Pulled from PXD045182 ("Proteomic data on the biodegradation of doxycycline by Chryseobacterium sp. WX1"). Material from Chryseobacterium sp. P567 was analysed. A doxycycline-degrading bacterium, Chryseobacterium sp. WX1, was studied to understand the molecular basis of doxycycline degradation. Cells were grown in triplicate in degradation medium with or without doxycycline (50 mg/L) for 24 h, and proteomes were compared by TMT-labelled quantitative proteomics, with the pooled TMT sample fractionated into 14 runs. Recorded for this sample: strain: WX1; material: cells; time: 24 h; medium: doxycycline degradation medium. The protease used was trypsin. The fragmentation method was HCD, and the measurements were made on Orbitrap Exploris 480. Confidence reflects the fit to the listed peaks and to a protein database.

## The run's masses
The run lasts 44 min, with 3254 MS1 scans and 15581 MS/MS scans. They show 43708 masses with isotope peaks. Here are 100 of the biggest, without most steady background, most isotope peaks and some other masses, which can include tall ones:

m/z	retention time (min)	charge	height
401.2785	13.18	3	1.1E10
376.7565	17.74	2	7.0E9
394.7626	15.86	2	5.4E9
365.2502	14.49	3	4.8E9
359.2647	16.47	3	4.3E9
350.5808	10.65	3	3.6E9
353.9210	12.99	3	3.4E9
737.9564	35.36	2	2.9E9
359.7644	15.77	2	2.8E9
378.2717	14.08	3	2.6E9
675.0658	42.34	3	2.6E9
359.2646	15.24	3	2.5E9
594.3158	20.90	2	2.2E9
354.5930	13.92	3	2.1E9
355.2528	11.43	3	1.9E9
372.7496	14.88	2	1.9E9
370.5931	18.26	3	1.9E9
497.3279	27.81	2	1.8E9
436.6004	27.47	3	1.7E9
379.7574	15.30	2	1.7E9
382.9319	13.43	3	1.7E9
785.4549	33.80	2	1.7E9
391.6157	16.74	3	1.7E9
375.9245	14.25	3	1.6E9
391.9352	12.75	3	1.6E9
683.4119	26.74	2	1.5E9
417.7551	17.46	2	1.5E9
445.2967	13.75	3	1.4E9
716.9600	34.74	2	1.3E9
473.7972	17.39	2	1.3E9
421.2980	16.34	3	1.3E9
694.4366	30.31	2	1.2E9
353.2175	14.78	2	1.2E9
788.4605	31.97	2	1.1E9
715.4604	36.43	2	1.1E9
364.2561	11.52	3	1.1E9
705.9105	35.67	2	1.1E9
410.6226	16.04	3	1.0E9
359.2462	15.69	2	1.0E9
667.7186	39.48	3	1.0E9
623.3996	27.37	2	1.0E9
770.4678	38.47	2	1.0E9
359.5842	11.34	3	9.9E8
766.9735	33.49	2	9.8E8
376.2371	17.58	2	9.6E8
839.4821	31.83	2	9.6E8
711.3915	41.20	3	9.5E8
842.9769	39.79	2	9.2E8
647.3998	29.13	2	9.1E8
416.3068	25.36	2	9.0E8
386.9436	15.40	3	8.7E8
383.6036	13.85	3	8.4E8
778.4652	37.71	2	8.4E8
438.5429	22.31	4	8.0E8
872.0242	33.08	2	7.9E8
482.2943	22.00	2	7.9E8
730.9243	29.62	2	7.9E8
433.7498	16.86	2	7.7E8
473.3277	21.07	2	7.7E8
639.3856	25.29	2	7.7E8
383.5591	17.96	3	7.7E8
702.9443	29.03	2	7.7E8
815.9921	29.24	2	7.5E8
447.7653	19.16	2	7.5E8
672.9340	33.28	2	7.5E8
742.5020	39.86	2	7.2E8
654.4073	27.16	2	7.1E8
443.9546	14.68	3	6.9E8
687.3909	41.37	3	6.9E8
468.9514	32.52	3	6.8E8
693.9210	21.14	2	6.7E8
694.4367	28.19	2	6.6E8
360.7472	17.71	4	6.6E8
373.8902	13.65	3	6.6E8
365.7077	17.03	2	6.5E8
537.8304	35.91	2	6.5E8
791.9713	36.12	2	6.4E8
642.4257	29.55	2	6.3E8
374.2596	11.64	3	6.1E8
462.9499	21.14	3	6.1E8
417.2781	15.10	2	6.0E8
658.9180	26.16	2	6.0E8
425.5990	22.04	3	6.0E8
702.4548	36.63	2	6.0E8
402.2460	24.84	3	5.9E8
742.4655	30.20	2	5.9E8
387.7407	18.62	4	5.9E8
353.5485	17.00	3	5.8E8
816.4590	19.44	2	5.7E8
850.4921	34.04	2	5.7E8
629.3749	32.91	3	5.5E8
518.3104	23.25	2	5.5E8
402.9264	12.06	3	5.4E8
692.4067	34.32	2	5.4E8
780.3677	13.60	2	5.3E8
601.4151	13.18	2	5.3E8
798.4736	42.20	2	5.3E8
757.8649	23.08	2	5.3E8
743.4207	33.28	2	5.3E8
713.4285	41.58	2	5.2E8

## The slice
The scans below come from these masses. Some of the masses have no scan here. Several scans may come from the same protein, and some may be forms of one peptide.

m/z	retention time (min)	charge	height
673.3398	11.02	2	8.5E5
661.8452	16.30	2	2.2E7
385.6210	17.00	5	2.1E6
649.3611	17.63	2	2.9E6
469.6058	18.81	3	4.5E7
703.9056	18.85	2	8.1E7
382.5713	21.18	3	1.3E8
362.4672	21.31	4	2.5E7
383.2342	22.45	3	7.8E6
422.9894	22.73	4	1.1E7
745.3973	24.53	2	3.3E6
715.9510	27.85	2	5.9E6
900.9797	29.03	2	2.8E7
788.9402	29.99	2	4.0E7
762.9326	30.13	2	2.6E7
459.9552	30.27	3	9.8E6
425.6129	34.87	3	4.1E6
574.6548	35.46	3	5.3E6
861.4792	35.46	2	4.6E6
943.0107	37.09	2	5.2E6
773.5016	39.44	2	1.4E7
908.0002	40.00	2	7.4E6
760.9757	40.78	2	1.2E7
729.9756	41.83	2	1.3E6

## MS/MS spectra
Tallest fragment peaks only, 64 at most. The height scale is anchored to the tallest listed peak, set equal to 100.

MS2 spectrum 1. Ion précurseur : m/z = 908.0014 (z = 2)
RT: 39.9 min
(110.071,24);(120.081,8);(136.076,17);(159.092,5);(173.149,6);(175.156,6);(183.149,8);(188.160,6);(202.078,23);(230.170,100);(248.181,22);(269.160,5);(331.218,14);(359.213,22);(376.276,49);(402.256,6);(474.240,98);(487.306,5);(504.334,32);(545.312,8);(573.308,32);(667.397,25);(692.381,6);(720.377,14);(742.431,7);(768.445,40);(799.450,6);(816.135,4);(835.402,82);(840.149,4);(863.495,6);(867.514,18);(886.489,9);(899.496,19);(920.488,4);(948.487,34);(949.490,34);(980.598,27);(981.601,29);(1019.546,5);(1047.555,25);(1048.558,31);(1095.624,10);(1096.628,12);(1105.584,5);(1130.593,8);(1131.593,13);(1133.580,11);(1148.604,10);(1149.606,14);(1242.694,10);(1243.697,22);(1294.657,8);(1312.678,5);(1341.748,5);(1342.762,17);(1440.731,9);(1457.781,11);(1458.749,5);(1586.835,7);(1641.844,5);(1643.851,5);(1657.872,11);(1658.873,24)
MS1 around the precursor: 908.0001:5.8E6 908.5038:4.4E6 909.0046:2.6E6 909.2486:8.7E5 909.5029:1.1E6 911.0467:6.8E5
Explained peaks: y1 +K(+229.16) (376.276) | y2 +Q (504.334) | y3 +Y (667.397) | y4 +T (768.445) | y5 +V (867.514) | y6 +L (980.598) | y7 +D (1095.624) | y8 +F (1242.694) | b1 +(+229.16)-E (359.213) | b2 +D (474.240) | b3 +V (573.308) | b4 +F (720.377) | b5 +D (835.402) | b6 +L (948.487) | b7 +V (1047.555) | b8 +T (1148.604) | y2-NH3 (487.306) | b8-H2O (1130.593) | a1 (331.218) | a3 (545.312) | a4 (692.381) | a6 (920.488) | imm(F) (120.081) | imm(Y) (136.076) | cleaved tag (230.170) | b6 isotope (949.490) | y6 isotope (981.601) | b7 isotope (1048.558) | y7 isotope (1096.628) | b8 isotope (1149.606)
Proposed peptides:
1) (+229.16)-EDVFDLVTYQK(+229.16) (confident)
From: Aminopeptidase N (EU348_04220, A0A411DJC4, Chryseobacterium indologenes)

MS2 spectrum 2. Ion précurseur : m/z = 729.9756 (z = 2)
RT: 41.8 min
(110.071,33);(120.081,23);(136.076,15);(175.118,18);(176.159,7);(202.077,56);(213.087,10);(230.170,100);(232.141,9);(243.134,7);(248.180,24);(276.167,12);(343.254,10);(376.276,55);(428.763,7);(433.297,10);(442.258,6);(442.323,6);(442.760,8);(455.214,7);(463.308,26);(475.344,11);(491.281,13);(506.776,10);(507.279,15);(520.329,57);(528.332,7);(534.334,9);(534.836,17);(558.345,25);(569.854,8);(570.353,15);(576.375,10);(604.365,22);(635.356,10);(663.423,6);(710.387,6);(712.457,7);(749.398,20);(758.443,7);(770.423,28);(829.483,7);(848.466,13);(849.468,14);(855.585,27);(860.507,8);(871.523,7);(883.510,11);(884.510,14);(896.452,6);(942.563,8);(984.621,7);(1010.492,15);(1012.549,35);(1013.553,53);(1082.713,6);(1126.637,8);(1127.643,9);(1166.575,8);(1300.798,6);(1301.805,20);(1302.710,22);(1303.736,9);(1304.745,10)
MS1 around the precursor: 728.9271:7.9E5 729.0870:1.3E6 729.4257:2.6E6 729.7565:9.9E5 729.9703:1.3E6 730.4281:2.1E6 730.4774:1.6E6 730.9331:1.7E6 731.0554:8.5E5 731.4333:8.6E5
Explained peaks: y1 +K(+229.16) (376.276) | y2 +V (475.344) | y6 (855.585) | y9 +GGL (1082.713) | b3 +(+229.16)-FGG (491.281) | b4 +L (604.365) | b6 +PG (758.443) | b7 +L (871.523) | a4 (576.375) | imm(F) (120.081) | cleaved tag (230.170)
Proposed peptides:
1) (+229.16)-FGGLPGLIVK(+229.16) (confident)
From: GLPGLI family protein (EU348_18285, A0A411DRN3, Chryseobacterium indologenes)

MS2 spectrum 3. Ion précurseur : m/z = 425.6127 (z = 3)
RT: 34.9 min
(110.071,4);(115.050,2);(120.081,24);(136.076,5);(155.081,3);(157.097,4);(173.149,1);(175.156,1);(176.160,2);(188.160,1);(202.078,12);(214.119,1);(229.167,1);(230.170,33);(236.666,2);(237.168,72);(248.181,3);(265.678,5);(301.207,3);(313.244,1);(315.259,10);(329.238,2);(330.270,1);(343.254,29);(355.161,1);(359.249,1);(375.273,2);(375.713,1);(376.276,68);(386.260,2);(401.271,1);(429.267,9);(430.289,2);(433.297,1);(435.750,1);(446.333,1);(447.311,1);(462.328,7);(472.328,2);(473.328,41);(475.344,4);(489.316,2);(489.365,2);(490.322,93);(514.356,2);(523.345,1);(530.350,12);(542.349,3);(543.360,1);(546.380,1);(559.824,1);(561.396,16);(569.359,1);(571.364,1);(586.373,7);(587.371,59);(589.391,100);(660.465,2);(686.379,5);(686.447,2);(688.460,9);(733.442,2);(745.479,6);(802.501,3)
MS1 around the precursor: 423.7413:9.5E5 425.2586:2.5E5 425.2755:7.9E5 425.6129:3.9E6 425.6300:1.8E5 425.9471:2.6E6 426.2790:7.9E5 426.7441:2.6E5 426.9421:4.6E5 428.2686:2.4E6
Explained peaks: y1 +K(+229.16) (376.276) | y2 +P (473.328) | y2++ (237.168) | y3 +G (530.350) | y3++ (265.678) | y4 +G (587.371) | b1 +(+229.16)-I (343.254) | b2 +F (490.322) | b3 +V (589.391) | b4 +V (688.460) | b5 +G (745.479) | b6 +G (802.501) | y1-NH3 (359.249) | y4-H2O (569.359) | a1 (315.259) | a2 (462.328) | a3 (561.396) | a4 (660.465) | int. GG (115.050) | int. GP (155.081) | int. VG (157.097) | int. VGG (214.119) | imm(F) (120.081) | cleaved tag (230.170)
Proposed peptides:
1) (+229.16)-IFVVGGPK(+229.16) (probable)
From: Cytidine deaminase (EG352_09745, A0A1Z3W3S5, Chryseobacterium indologenes)

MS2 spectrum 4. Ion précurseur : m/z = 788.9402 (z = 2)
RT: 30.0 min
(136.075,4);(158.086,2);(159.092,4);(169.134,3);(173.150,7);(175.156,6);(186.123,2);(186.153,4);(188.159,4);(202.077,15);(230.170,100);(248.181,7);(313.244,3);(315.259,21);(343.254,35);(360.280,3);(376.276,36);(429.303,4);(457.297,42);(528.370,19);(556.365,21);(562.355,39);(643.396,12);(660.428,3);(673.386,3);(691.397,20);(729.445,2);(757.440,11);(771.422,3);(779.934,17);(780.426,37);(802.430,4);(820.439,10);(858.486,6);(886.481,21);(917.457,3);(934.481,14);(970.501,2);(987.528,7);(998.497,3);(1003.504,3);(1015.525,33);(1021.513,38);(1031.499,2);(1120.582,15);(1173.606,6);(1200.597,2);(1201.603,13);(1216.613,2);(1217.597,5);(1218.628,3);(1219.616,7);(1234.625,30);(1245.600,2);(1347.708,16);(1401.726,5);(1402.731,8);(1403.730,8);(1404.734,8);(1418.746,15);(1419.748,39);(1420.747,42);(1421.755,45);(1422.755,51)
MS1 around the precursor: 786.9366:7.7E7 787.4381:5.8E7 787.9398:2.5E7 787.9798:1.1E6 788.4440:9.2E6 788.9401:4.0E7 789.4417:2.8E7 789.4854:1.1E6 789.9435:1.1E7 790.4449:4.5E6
Explained peaks: y1 +K(+229.16) (376.276) | y2 +W (562.355) | y3 +E (691.397) | y4 +E (820.439) | y5 +N (934.481) | y6 +S (1021.513) | y7 +V (1120.582) | y8 +N (1234.625) | b1 +(+229.16)-L (343.254) | b2 +N (457.297) | b3 +V (556.365) | b4 +S (643.396) | b5 +N (757.440) | b6 +E (886.481) | b7 +E (1015.525) | b8 +W (1201.603) | y3-H2O (673.386) | y4-H2O (802.430) | y5-NH3 (917.457) | y6-H2O (1003.504) | y8-H2O (1216.613) | y8-NH3 (1217.597) | b7-NH3 (998.497) | a1 (315.259) | a2 (429.303) | a3 (528.370) | a5 (729.445) | a6 (858.486) | a7 (987.528) | a8 (1173.606) | precursor-H2O++ (779.934) | precursor-NH3++ (780.426) | imm(W) (159.092) | cleaved tag (230.170)
Proposed peptides:
1) (+229.16)-LNVSNEEWK(+229.16) (confident)
From: peptide-methionine (R)-S-oxide reductase (msrB, A0A411DRI3, Chryseobacterium indologenes)

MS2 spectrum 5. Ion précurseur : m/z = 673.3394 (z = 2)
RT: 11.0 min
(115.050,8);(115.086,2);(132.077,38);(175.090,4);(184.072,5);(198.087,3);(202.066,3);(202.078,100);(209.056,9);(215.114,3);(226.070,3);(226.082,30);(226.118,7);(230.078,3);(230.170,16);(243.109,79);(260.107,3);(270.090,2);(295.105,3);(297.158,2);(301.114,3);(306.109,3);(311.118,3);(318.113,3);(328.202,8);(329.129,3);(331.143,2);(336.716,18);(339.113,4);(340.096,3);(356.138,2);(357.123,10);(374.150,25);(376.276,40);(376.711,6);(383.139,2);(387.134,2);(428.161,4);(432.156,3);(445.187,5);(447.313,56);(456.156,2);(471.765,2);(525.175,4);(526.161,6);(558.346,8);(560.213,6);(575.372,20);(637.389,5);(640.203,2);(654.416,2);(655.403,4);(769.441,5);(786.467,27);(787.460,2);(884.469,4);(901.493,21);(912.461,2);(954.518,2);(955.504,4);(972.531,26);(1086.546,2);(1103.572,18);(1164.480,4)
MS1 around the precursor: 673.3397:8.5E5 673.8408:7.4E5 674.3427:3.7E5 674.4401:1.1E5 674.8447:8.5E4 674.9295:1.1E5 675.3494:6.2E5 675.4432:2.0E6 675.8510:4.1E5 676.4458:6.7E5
Explained peaks: y1 +K(+229.16) (376.276) | y2 +A (447.313) | y3 +Q (575.372) | y5 +NP (786.467) | y6 +D (901.493) | y7 +A (972.531) | y8 +M (1103.572) | b2 +NQ (243.109) | b3 +M (374.150) | b4 +A (445.187) | b5 +D (560.213) | y3-NH3 (558.346) | y4-H2O (654.416) | y4-NH3 (655.403) | y5-NH3 (769.441) | y6-NH3 (884.469) | y7-H2O (954.518) | y7-NH3 (955.504) | y8-NH3 (1086.546) | b2-NH3 (226.082) | b3-H2O (356.138) | b3-NH3 (357.123) | b4-NH3 (428.161) | a2 (215.114) | int. PQ (226.118) | int. DN (230.078) | int. QM (260.107) | int. PQA (297.158) | int. ADN (301.114) | int. MAD (318.113) | int. QMA (331.143) | int. MADN (432.156) | cleaved tag (230.170)
Proposed peptides:
1) NQMADNPQAK(+229.16) (confident)
From: Aminopeptidase N (EU348_04220, A0A411DJC4, Chryseobacterium indologenes)

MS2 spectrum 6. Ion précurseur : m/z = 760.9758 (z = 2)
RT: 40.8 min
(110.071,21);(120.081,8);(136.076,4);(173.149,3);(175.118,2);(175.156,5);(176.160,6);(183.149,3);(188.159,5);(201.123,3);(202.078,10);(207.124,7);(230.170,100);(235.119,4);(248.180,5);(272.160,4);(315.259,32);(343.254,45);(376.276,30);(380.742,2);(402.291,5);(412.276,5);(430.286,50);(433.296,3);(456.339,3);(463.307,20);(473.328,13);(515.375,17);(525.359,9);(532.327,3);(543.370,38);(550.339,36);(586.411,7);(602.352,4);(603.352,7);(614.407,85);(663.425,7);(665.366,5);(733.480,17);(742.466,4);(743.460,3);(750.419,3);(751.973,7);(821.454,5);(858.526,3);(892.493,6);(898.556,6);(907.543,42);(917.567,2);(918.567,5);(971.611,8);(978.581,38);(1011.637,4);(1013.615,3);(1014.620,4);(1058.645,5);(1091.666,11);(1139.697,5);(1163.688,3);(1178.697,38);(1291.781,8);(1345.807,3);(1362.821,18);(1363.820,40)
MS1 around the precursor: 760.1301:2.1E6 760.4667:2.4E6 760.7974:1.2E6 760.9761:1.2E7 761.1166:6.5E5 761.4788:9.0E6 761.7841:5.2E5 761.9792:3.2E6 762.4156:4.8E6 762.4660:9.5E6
Explained peaks: y1 +K(+229.16) (376.276) | y2 +S (463.307) | y3 +S (550.339) | y4 +L (663.425) | y5++ +P (380.742) | y6 +F (907.543) | y7 +A (978.581) | y8 +I (1091.666) | y9 +S (1178.697) | b1 +(+229.16)-I (343.254) | b2 +S (430.286) | b3 +I (543.370) | b4 +A (614.407) | b6 +FP (858.526) | b7 +L (971.611) | b8 +S (1058.645) | y3-H2O (532.327) | y5-H2O (742.466) | b2-H2O (412.276) | b3-H2O (525.359) | b5-H2O (743.460) | a1 (315.259) | a2 (402.291) | a3 (515.375) | a4 (586.411) | precursor-H2O++ (751.973) | int. SI (201.123) | int. SIA (272.160) | imm(F) (120.081) | cleaved tag (230.170)
Proposed peptides:
1) (+229.16)-ISIAFPLSSK(+229.16) (confident)
From: Outer membrane protein transport protein (OMPP1/FadL/TodX) (EU348_03500, A0A411DIS5, Chryseobacterium indologenes)

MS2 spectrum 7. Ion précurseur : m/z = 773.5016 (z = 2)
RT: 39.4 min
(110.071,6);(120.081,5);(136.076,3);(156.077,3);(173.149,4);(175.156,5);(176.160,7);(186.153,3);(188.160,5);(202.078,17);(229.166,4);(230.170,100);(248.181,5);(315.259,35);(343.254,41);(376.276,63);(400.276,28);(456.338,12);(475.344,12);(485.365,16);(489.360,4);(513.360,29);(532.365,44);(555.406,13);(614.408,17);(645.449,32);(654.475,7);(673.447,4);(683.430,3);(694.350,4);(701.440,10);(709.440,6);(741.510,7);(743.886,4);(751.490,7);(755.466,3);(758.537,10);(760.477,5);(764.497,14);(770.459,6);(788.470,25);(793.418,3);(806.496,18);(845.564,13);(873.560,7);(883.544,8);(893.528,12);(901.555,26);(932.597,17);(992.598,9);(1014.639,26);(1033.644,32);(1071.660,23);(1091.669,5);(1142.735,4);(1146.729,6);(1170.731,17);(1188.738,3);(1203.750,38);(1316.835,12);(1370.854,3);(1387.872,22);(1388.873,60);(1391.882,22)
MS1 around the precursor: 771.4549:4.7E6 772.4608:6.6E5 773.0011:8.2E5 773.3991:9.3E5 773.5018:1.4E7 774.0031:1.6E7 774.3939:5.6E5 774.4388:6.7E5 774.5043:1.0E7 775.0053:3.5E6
Explained peaks: y1 +K(+229.16) (376.276) | y2 +V (475.344) | y3 +G (532.365) | y4 +L (645.449) | y5 +I (758.537) | y6 +S (845.564) | y7 +S (932.597) | y8 +T (1033.644) | y9 +I (1146.729) | y10 +G (1203.750) | b1 +(+229.16)-I (343.254) | b2 +G (400.276) | b3 +I (513.360) | b4 +T (614.408) | b5 +S (701.440) | b6 +S (788.470) | b7 +I (901.555) | b8 +L (1014.639) | b9 +G (1071.660) | b10 +V (1170.731) | y5-NH3 (741.510) | b5-H2O (683.430) | b6-H2O (770.459) | b7-H2O (883.544) | a1 (315.259) | a3 (485.365) | a5 (673.447) | a6 (760.477) | a7 (873.560) | a10 (1142.735) | precursor-H2O++ (764.497) | cleaved tag (230.170)
Proposed peptides:
1) (+229.16)-IGITSSILGVK(+229.16) (confident)
From: Sugar kinase (EU348_16525, A0A411DQR2, Chryseobacterium indologenes)

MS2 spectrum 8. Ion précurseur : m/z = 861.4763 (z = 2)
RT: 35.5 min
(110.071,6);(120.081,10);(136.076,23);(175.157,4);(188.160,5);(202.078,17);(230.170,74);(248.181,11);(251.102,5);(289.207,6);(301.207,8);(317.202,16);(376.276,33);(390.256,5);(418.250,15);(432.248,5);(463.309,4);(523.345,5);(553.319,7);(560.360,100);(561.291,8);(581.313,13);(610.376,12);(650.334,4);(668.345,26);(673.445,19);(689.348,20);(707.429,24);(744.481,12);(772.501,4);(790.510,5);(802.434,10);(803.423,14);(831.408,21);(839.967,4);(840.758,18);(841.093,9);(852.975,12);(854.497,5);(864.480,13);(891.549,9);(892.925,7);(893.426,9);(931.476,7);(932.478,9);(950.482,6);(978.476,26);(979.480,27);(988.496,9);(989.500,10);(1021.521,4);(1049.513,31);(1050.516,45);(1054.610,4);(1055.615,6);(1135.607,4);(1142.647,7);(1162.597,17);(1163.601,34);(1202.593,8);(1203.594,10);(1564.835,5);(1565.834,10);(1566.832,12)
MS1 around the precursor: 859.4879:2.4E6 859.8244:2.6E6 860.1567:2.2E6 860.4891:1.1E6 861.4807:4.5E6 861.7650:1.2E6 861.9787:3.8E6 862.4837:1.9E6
Explained peaks: y1 +K(+229.16) (376.276) | y2 +S (463.309) | y3 +P (560.360) | y4 +L (673.445) | y5 +A (744.481) | y6 +F (891.549) | y7 +Y (1054.610) | b1 +(+229.16)-S (317.202) | b2 +T (418.250) | b3 +Y (581.313) | b4 +S (668.345) | b5 +Y (831.408) | b6 +F (978.476) | b7 +A (1049.513) | b8 +L (1162.597) | b4-H2O (650.334) | a1 (289.207) | a2 (390.256) | a3 (553.319) | a6 (950.482) | a7 (1021.521) | int. YS (251.102) | imm(F) (120.081) | imm(Y) (136.076) | cleaved tag (230.170) | b6 isotope (979.480)
Proposed peptides:
1) (+229.16)-STYSYFALPSK(+229.16) (confident)
From: Insulinase family protein (EU348_21315, A0A411DTD9, Chryseobacterium indologenes)

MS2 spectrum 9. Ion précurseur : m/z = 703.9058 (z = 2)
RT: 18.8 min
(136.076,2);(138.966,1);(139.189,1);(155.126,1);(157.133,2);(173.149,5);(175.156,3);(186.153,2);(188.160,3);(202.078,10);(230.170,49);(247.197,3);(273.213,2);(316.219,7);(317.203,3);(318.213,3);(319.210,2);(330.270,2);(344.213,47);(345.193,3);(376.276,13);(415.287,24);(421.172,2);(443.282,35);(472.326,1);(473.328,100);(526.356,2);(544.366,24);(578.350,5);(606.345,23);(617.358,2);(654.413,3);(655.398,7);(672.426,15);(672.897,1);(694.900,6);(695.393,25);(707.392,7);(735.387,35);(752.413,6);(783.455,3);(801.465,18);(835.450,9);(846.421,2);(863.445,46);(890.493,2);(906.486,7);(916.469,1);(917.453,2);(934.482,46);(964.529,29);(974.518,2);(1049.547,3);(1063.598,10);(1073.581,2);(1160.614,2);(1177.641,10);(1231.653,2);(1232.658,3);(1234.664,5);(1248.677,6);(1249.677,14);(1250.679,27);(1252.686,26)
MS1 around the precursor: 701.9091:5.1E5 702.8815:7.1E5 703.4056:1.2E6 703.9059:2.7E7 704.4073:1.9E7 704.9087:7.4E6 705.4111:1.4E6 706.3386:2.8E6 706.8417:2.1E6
Explained peaks: y1 +K(+229.16) (376.276) | y2 +P (473.328) | y3 +A (544.366) | y4 +Q (672.426) | y5 +E (801.465) | y6 +Y (964.529) | y7 +V (1063.598) | b1 +(+229.16)-N (344.213) | b2 +V (443.282) | b3 +Y (606.345) | b4 +E (735.387) | b5 +Q (863.445) | b6 +A (934.482) | y3-H2O (526.356) | y4-H2O (654.413) | y4-NH3 (655.398) | y5-H2O (783.455) | b5-NH3 (846.421) | b6-H2O (916.469) | b6-NH3 (917.453) | a1 (316.219) | a2 (415.287) | a3 (578.350) | a4 (707.392) | a5 (835.450) | a6 (906.486) | precursor-H2O++ (694.900) | precursor-NH3++ (695.393) | int. YEQ (421.172) | imm(Y) (136.076) | cleaved tag (230.170)
Proposed peptides:
1) (+229.16)-NVYEQAPK(+229.16) (confident)
From: Insulinase family protein (EU348_21315, A0A411DTD9, Chryseobacterium indologenes)

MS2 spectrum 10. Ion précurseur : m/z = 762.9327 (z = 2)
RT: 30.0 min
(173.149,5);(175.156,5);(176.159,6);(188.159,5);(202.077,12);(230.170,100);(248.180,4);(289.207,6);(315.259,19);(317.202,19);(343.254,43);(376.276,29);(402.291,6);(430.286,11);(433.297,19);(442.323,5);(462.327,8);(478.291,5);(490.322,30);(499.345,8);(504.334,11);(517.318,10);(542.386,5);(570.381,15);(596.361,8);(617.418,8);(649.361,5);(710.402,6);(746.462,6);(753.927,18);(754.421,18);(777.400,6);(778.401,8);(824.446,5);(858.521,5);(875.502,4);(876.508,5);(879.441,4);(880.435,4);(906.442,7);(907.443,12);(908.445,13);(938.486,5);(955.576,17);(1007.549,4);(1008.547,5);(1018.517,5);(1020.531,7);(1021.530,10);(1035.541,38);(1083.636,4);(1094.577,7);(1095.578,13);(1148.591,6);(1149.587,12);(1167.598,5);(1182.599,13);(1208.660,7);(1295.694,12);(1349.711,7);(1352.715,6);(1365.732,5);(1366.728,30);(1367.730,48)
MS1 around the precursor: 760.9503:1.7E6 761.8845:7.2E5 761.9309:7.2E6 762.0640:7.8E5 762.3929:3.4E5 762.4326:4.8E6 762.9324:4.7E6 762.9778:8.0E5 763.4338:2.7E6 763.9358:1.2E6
Explained peaks: y1 +K(+229.16) (376.276) | y2 +G (433.297) | y3 +Y (596.361) | y4 +N (710.402) | y5 +N (824.446) | y6 +N (938.486) | y7 +P (1035.541) | y8 +F (1182.599) | b1 +(+229.16)-I (343.254) | b2 +F (490.322) | b8 (1149.587) | y7-NH3 (1018.517) | a1 (315.259) | a2 (462.327) | precursor-H2O++ (753.927) | precursor-NH3++ (754.421) | cleaved tag (230.170)
Proposed peptides:
1) (+229.16)-IFPNNNYGK(+229.16) (possible)
2) (+229.16)-LFPNNNYGK(+229.16) (possible)
Leucine and isoleucine cannot be told apart here.
From: Insulinase family protein (EU348_21315, A0A411DTD9, Chryseobacterium indologenes)

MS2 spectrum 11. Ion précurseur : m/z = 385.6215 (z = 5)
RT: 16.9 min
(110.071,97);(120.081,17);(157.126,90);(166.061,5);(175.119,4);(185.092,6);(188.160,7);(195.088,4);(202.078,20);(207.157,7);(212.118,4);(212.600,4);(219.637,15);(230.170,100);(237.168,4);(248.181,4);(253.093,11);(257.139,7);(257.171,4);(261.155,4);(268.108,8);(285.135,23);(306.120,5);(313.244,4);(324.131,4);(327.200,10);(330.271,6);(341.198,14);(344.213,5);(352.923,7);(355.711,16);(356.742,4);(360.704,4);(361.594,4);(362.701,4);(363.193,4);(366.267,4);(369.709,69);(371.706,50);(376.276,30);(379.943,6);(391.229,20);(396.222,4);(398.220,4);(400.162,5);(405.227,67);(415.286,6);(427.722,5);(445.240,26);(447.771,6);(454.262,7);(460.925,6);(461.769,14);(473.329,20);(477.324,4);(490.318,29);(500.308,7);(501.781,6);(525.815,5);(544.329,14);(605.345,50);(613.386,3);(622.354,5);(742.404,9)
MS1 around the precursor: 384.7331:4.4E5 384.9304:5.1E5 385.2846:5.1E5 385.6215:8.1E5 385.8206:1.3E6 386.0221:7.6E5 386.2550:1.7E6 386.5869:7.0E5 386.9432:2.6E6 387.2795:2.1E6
Explained peaks: y1 +K(+229.16) (376.276) | y2 +N (490.318) | y3 +D (605.345) | y4 +H (742.404) | y4++ (371.706) | y5++ +F (445.240) | y6++ +L (501.781) | y9++ +GAL (622.354) | y10+++ +H (460.925) | b2 +K(+229.16)G (415.286) | b3 +E (544.329) | b4++ +H (341.198) | b5++ +G (369.709) | b6++ +A (405.227) | b7++ +L (461.769) | y4-H2O++ (362.701) | y4-NH3++ (363.193) | b5-H2O++ (360.704) | b6-H2O++ (396.222) | a1 (330.271) | int. HG (195.088) | int. HD (253.093) | int. FH-CO (257.139) | int. FH (285.135) | int. GEH-H2O (306.120) | int. GEH (324.131) | int. LFH (398.220) | int. FHD (400.162) | imm(H) (110.071) | imm(F) (120.081) | cleaved tag (230.170)
Proposed peptides:
1) K(+229.16)GEHGALLFHDNK(+229.16) (probable)
From: Sugar kinase (EU348_16525, A0A411DQR2, Chryseobacterium indologenes)

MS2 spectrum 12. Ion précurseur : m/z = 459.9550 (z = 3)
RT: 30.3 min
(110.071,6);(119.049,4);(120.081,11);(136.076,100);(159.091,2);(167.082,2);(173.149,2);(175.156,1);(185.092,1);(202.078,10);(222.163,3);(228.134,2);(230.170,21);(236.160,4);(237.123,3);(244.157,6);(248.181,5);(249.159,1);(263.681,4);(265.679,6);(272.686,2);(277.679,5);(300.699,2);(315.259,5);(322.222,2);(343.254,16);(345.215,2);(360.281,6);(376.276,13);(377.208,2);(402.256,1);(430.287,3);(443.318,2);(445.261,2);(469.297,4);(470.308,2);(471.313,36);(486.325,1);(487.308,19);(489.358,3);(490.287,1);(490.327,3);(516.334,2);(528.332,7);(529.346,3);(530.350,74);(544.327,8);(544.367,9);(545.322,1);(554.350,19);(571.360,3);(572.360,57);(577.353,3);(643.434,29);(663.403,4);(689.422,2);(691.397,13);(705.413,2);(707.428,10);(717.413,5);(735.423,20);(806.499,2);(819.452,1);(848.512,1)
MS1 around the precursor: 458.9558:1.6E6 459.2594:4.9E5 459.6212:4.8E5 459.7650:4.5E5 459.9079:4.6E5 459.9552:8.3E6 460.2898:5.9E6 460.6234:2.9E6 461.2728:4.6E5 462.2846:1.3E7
Explained peaks: y1 +K(+229.16) (376.276) | y3 +AT(-18.01) (530.350) | y3++ (265.679) | y4 +I (643.434) | y4++ (322.222) | y5 +Y (806.499) | b1 +(+229.16)-I (343.254) | b2 +Q (471.313) | b3 +T (572.360) | b4 +Y (735.423) | b5 +I (848.512) | b3-H2O (554.350) | b4-H2O (717.413) | a1 (315.259) | a2 (443.318) | a3 (544.367) | a4 (707.428) | imm(Y) (136.076) | cleaved tag (230.170)
Proposed peptides:
1) (+229.16)-IQTYIAT(-18.01)K(+229.16) (probable)
From: Insulinase family protein (EU348_21315, A0A411DTD9, Chryseobacterium indologenes)

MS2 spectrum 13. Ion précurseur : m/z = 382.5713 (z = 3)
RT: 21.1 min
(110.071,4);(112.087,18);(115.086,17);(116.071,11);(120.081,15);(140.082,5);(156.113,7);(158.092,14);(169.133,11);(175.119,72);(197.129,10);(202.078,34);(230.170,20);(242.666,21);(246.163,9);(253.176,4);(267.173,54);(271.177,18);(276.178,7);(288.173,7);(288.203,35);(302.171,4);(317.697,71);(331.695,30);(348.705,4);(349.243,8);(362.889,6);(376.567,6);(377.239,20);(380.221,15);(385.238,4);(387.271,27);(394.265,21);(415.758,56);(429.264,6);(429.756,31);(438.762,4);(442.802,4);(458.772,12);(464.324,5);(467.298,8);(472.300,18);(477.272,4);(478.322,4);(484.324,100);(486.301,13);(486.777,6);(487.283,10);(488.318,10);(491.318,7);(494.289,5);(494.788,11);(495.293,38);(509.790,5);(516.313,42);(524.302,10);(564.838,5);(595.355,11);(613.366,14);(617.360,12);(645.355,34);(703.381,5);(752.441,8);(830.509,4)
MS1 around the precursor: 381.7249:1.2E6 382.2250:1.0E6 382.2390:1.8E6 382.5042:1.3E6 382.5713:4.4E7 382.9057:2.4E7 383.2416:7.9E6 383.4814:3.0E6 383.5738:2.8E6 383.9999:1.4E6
Explained peaks: y1 +R (175.119) | y2 +L (288.203) | y3 +V (387.271) | y4 +P (484.324) | y4++ (242.666) | y5 +E (613.366) | y6++ +R (385.238) | b1 +(+229.16)-F (377.239) | b2++ +R (267.173) | b3++ +E (331.695) | b4++ +P (380.221) | b5++ +V (429.756) | b6++ +L (486.301) | y1-NH3 (158.092) | y2-NH3 (271.177) | y4-NH3 (467.298) | y5-H2O (595.355) | y6-NH3 (752.441) | b2-NH3 (516.313) | b3-NH3 (645.355) | a1 (349.243) | precursor-H2O+++ (376.567) | int. PV-CO (169.133) | int. PV (197.129) | imm(R-NH3) (112.087) | imm(F) (120.081) | cleaved tag (230.170)
Proposed peptides:
1) (+229.16)-FREPVLR (confident)
From: Insulinase family protein (EU348_21315, A0A411DTD9, Chryseobacterium indologenes)

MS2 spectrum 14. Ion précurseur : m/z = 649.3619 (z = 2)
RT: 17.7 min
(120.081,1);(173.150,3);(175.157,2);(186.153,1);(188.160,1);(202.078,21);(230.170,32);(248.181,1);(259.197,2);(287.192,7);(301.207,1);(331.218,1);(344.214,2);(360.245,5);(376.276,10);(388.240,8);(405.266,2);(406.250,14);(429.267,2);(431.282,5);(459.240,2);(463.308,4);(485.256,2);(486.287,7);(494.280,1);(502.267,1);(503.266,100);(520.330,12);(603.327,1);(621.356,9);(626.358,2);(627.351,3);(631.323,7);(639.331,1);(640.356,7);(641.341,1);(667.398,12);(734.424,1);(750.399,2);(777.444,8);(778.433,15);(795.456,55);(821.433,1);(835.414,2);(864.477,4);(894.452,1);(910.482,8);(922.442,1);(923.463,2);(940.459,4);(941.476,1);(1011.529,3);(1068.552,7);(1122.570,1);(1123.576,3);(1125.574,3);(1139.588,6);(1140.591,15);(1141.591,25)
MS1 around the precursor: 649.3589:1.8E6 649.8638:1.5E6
Explained peaks: y1 +K(+229.16) (376.276) | y2 +S (463.308) | y3 +G (520.330) | y4 +F (667.398) | y5 +Q (795.456) | y6 +D (910.482) | y7 +T (1011.529) | b1 +(+229.16)-G (287.192) | b2 +T (388.240) | b3 +D (503.266) | b4 +Q (631.323) | b6 +FG (835.414) | b7 +S (922.442) | y5-H2O (777.444) | y5-NH3 (778.433) | b3-H2O (485.256) | a1 (259.197) | a2 (360.245) | a4 (603.327) | a7 (894.452) | precursor-H2O++ (640.356) | imm(F) (120.081) | cleaved tag (230.170)
Proposed peptides:
1) (+229.16)-GTDQFGSK(+229.16) (confident)
From: Insulinase family protein (EU348_21315, A0A411DTD9, Chryseobacterium indologenes) (or a close relative)

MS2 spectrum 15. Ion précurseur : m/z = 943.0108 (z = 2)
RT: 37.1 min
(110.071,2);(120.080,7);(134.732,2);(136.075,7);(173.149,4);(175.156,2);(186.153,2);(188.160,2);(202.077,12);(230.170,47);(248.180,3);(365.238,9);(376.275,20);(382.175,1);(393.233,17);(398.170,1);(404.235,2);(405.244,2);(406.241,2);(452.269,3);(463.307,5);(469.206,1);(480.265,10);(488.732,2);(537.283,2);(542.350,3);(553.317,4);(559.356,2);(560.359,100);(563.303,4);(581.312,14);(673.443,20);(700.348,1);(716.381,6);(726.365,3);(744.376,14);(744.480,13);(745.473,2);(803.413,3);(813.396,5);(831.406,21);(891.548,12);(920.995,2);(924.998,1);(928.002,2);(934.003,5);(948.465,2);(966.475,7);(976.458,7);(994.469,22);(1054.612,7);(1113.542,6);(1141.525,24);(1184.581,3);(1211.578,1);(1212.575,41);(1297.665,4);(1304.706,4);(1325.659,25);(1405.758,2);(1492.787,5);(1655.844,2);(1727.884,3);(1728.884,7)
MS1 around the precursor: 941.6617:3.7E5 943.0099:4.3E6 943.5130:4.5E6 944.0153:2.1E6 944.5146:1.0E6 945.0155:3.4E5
Relative to scan 8, this peptide measures about 163.07 Da heavier. Shared peaks include that scan's y1, y2, y3, y4, y5, y6 and y7. Moved by the same mass: that scan's b1 to 480.265 (b2 here), b2 to 581.312 (b3 here), b3 to 744.376 (b4 here), b4 to 831.406 (b5 here), b5 to 994.469 (b6 here).
Explained peaks: y1 +K(+229.16) (376.275) | y2 +S (463.307) | y3 +P (560.359) | y4 +L (673.443) | y5 +A (744.480) | y6 +F (891.548) | y7 +Y (1054.612) | y9 +YS (1304.706) | y10 +T (1405.758) | y11 +S (1492.787) | b1 +(+229.16)-Y (393.233) | b2 +S (480.265) | b3 +T (581.312) | b4 +Y (744.376) | b5 +S (831.406) | b6 +Y (994.469) | b8 +FA (1212.575) | b9 +L (1325.659) | y3-H2O (542.350) | b3-H2O (563.303) | b4-H2O (726.365) | b5-H2O (813.396) | b6-H2O (976.458) | a1 (365.238) | a2 (452.269) | a3 (553.317) | a4 (716.381) | a5 (803.413) | a6 (966.475) | a8 (1184.581) | a9 (1297.665) | precursor-H2O++ (934.003) | int. YFA (382.175) | int. SYF (398.170) | int. SYFA (469.206) | imm(F) (120.080) | imm(Y) (136.075) | cleaved tag (230.170)
Proposed peptides:
1) (+229.16)-YSTYSYFALPSK(+229.16) (confident)
From: Insulinase family protein (EU348_21315, A0A411DTD9, Chryseobacterium indologenes)

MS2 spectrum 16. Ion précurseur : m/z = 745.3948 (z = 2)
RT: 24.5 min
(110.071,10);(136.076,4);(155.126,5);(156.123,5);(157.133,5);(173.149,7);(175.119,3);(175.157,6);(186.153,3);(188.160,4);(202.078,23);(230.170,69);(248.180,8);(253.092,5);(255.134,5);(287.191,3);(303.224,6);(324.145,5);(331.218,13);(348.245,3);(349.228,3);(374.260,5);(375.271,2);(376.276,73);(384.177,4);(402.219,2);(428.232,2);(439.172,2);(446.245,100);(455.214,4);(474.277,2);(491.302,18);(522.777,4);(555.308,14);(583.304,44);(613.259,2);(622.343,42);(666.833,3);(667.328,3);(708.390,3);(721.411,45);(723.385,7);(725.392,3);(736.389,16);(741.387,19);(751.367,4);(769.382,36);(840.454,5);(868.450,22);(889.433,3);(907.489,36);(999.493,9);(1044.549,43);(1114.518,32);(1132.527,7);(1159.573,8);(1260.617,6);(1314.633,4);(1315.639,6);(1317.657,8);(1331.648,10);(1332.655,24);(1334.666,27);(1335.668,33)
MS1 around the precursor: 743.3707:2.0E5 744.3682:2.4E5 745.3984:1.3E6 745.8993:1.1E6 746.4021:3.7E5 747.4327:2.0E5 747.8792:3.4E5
Explained peaks: y1 +K(+229.16) (376.276) | y2 +D (491.302) | y3 +M (622.343) | y4 +V (721.411) | y5 +W (907.489) | y6 +H (1044.549) | y6++ (522.777) | y7 +D (1159.573) | b1 +(+229.16)-T (331.218) | b2 +D (446.245) | b3 +H (583.304) | b4 +W (769.382) | b5 +V (868.450) | b6 +M (999.493) | b7 +D (1114.518) | y2-NH3 (474.277) | b2-H2O (428.232) | b4-H2O (751.367) | a1 (303.224) | a3 (555.308) | a4 (741.387) | a5 (840.454) | precursor-H2O++ (736.389) | int. DH (253.092) | int. HW (324.145) | int. DHW (439.172) | imm(H) (110.071) | cleaved tag (230.170)
Proposed peptides:
1) (+229.16)-TDHWVMDK(+229.16) (confident)
From: Aminopeptidase N (EU348_04220, A0A411DJC4, Chryseobacterium indologenes)

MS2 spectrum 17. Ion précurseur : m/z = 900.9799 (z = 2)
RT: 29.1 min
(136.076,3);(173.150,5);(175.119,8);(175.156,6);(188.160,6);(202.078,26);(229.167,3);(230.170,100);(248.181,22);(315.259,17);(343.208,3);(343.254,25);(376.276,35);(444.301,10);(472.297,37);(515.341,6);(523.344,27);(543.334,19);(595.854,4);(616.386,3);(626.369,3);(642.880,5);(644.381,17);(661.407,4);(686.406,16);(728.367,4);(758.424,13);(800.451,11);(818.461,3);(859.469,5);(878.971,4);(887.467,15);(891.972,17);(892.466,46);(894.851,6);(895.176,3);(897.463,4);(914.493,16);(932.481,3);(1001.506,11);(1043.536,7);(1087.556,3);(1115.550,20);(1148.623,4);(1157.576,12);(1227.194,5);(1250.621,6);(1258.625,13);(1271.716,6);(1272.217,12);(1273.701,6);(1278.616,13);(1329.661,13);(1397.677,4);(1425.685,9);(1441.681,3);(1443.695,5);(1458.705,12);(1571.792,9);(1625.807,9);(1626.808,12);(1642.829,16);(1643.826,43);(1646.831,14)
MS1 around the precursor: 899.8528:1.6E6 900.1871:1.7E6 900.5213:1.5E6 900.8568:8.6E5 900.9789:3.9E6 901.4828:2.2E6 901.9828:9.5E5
Explained peaks: y1 +K(+229.16) (376.276) | y2 +F (523.344) | y3 +Y (686.406) | y4 +N (800.451) | y5 +N (914.493) | y6 +E (1043.536) | y7 +N (1157.576) | y8 +T (1258.625) | y9 +A (1329.661) | y10 +E (1458.705) | b1 +(+229.16)-L (343.254) | b2 +E (472.297) | b3 +A (543.334) | b4 +T (644.381) | b5 +N (758.424) | b6 +E (887.467) | b7 +N (1001.506) | b8 +N (1115.550) | b9 +Y (1278.616) | b10 +F (1425.685) | y5-NH3 (897.463) | y10-NH3 (1441.681) | b4-H2O (626.369) | a1 (315.259) | a2 (444.301) | a3 (515.341) | a4 (616.386) | a6 (859.469) | a8 (1087.556) | a9 (1250.621) | precursor-H2O++ (891.972) | precursor-NH3++ (892.466) | imm(Y) (136.076) | cleaved tag (230.170)
Proposed peptides:
1) (+229.16)-LEATNENNYFK(+229.16) (confident)
From: Outer membrane protein transport protein (OMPP1/FadL/TodX) (EU348_03500, A0A411DIS5, Chryseobacterium indologenes)

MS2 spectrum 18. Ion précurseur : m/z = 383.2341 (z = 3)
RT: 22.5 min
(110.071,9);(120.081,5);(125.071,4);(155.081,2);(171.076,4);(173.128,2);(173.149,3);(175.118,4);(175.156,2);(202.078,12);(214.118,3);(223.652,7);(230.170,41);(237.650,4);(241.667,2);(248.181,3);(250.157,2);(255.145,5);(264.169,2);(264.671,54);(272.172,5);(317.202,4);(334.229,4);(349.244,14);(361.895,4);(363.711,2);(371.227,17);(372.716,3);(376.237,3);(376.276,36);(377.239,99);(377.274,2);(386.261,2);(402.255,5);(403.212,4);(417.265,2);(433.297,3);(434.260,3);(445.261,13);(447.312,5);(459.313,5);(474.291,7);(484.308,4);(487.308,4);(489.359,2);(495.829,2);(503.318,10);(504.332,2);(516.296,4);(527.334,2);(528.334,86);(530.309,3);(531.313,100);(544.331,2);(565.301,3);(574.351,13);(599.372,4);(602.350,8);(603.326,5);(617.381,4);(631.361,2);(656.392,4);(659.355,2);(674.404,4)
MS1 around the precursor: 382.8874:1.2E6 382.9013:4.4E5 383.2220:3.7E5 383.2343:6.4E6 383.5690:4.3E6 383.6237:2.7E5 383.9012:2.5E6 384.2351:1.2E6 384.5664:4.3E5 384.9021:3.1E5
Explained peaks: y1 +K(+229.16) (376.276) | y2 +T(-18.01) (459.313) | y4 +AS (617.381) | y5 +G (674.404) | b1 +(+229.16)-F (377.239) | b2 +P (474.291) | b3 +G (531.313) | b4 +A (602.350) | y3-H2O (528.334) | y3-H2O++ (264.671) | y4-H2O (599.372) | y5-H2O (656.392) | a1 (349.244) | a3 (503.318) | precursor++ (574.351) | int. PG (155.081) | int. ST(-18.01) (171.076) | imm(F) (120.081) | cleaved tag (230.170)
Proposed peptides:
1) (+229.16)-FPGAST(-18.01)K(+229.16) (likely)
2) (+229.16)-FPGAS(-18.01)TK(+229.16) (unlikely)
Too few site-determining ions to place the modification firmly.
From: Insulinase family protein (EU348_21315, A0A411DTD9, Chryseobacterium indologenes)

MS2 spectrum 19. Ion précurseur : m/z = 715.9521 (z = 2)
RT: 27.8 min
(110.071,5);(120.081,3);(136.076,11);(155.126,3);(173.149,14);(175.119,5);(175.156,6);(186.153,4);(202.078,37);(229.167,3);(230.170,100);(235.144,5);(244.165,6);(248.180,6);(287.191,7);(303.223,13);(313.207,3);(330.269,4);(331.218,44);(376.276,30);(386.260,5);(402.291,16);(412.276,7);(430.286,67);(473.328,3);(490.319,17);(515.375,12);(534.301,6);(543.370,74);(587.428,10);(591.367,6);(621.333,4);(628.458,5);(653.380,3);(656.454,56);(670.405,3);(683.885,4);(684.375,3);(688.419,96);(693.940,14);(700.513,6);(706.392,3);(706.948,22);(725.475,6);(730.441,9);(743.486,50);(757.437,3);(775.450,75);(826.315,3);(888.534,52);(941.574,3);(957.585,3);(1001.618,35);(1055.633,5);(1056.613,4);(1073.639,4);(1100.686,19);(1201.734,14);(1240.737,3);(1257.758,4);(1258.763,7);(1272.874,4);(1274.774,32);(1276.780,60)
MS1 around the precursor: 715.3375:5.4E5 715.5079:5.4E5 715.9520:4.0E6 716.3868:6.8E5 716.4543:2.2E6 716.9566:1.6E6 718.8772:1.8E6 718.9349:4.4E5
Explained peaks: y1 +K(+229.16) (376.276) | y2 +N (490.319) | y3 +T (591.367) | y4 +P (688.419) | y5 +S (775.450) | y6 +L (888.534) | y7 +I (1001.618) | y8 +V (1100.686) | b1 +(+229.16)-T (331.218) | b2 +V (430.286) | b3 +I (543.370) | b4 +L (656.454) | b5 +S (743.486) | b8 +PTN (1055.633) | y4-H2O (670.405) | y5-H2O (757.437) | b2-H2O (412.276) | b5-H2O (725.475) | a1 (303.223) | a2 (402.291) | a3 (515.375) | a4 (628.458) | precursor-H2O++ (706.948) | cleaved tag (230.170)
Proposed peptides:
1) (+229.16)-TVILSPTNK(+229.16) (confident)
From: Insulinase family protein (EU348_21315, A0A411DTD9, Chryseobacterium indologenes)

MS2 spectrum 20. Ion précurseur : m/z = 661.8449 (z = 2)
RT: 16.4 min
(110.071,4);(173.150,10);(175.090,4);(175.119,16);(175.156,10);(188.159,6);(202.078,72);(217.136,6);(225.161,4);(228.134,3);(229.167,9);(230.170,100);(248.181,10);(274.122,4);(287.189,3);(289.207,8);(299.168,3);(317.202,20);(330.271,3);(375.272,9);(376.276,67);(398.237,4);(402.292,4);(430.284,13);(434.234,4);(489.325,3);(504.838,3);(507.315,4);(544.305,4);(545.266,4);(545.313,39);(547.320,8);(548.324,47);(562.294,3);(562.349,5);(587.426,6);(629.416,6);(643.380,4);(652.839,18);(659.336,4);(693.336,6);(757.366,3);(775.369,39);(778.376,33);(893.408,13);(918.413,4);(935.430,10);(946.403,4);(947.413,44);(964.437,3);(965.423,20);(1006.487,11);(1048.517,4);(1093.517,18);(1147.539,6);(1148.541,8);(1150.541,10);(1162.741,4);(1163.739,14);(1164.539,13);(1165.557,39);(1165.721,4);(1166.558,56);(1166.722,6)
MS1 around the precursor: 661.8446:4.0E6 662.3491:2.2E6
Explained peaks: y1 +K(+229.16) (376.276) | y3 +GD (548.324) | y5 +DD (778.376) | y6 +D (893.408) | y7 +L (1006.487) | b1 +(+229.16)-S (317.202) | b2 +L (430.284) | b3 +D (545.313) | b5 +DD (775.369) | b7 +GD (947.413) | a1 (289.207) | a2 (402.292) | precursor-H2O++ (652.839) | cleaved tag (230.170)
Proposed peptides:
1) (+229.16)-SLDDDGDK(+229.16) (probable)
From: Insulinase family protein (EU348_21315, A0A411DTD9, Chryseobacterium indologenes)

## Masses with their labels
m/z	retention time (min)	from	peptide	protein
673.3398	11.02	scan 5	NQMADNPQAK(+229.16)	Aminopeptidase N (A0A411DJC4)
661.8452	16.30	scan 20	(+229.16)-SLDDDGDK(+229.16)	Insulinase family protein (A0A411DTD9)
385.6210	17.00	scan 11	K(+229.16)GEHGALLFHDNK(+229.16)	Sugar kinase (A0A411DQR2)
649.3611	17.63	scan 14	(+229.16)-GTDQFGSK(+229.16)	Insulinase family protein (A0A411DTD9) (or a close relative)
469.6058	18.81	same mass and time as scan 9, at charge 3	(+229.16)-NVYEQAPK(+229.16)	Insulinase family protein (A0A411DTD9)
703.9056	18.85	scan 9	(+229.16)-NVYEQAPK(+229.16)	Insulinase family protein (A0A411DTD9)
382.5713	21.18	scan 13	(+229.16)-FREPVLR	Insulinase family protein (A0A411DTD9)
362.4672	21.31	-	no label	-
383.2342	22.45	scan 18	(+229.16)-FPGAST(-18.01)K(+229.16) (site uncertain)	Insulinase family protein (A0A411DTD9)
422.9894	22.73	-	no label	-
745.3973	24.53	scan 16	(+229.16)-TDHWVMDK(+229.16)	Aminopeptidase N (A0A411DJC4)
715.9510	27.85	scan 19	(+229.16)-TVILSPTNK(+229.16)	Insulinase family protein (A0A411DTD9)
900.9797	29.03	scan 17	(+229.16)-LEATNENNYFK(+229.16)	Outer membrane protein transport protein (OMPP1/FadL/TodX) (A0A411DIS5)
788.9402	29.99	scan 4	(+229.16)-LNVSNEEWK(+229.16)	msrB
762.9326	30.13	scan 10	(+229.16)-IFPNNNYGK(+229.16) (I or L uncertain)	Insulinase family protein (A0A411DTD9)
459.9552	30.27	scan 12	(+229.16)-IQTYIAT(-18.01)K(+229.16)	Insulinase family protein (A0A411DTD9)
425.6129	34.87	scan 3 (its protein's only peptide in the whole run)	(+229.16)-IFVVGGPK(+229.16)	Cytidine deaminase (A0A1Z3W3S5) (rests on one peptide)
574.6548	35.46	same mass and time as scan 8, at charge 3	(+229.16)-STYSYFALPSK(+229.16)	Insulinase family protein (A0A411DTD9)
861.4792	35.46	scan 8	(+229.16)-STYSYFALPSK(+229.16)	Insulinase family protein (A0A411DTD9)
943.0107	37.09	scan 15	(+229.16)-YSTYSYFALPSK(+229.16)	Insulinase family protein (A0A411DTD9)
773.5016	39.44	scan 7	(+229.16)-IGITSSILGVK(+229.16)	Sugar kinase (A0A411DQR2)
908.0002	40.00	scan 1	(+229.16)-EDVFDLVTYQK(+229.16)	Aminopeptidase N (A0A411DJC4)
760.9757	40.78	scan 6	(+229.16)-ISIAFPLSSK(+229.16)	Outer membrane protein transport protein (OMPP1/FadL/TodX) (A0A411DIS5)
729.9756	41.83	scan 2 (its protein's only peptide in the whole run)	(+229.16)-FGGLPGLIVK(+229.16)	GLPGLI family protein (A0A411DRN3) (rests on one peptide)

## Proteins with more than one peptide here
- Scans 1, 5 and 16: 3 peptides of Aminopeptidase N (EU348_04220, A0A411DJC4, Chryseobacterium indologenes). These scans cover residues 220-227, 410-420 and 784-793 of its 836 residues.
- Scans 6 and 17: 2 peptides of Outer membrane protein transport protein (OMPP1/FadL/TodX) (EU348_03500, A0A411DIS5, Chryseobacterium indologenes). These scans cover residues 78-88 and 106-115 of its 437 residues.
- Scans 7 and 11: 2 peptides of Sugar kinase (EU348_16525, A0A411DQR2, Chryseobacterium indologenes). These scans cover residues 32-42 and 205-217 of its 307 residues.
- Scans 8, 9, 10, 12, 13, 14, 15, 18, 19 and 20: 10 peptides of Insulinase family protein (EU348_21315, A0A411DTD9, Chryseobacterium indologenes). These scans cover residues 59-67, 71-78, 102-109, 203-209, 225-232, 241-249, 342-348, 830-841 and 920-927 of its 979 residues. 1 of the peptides could also come from a close relative.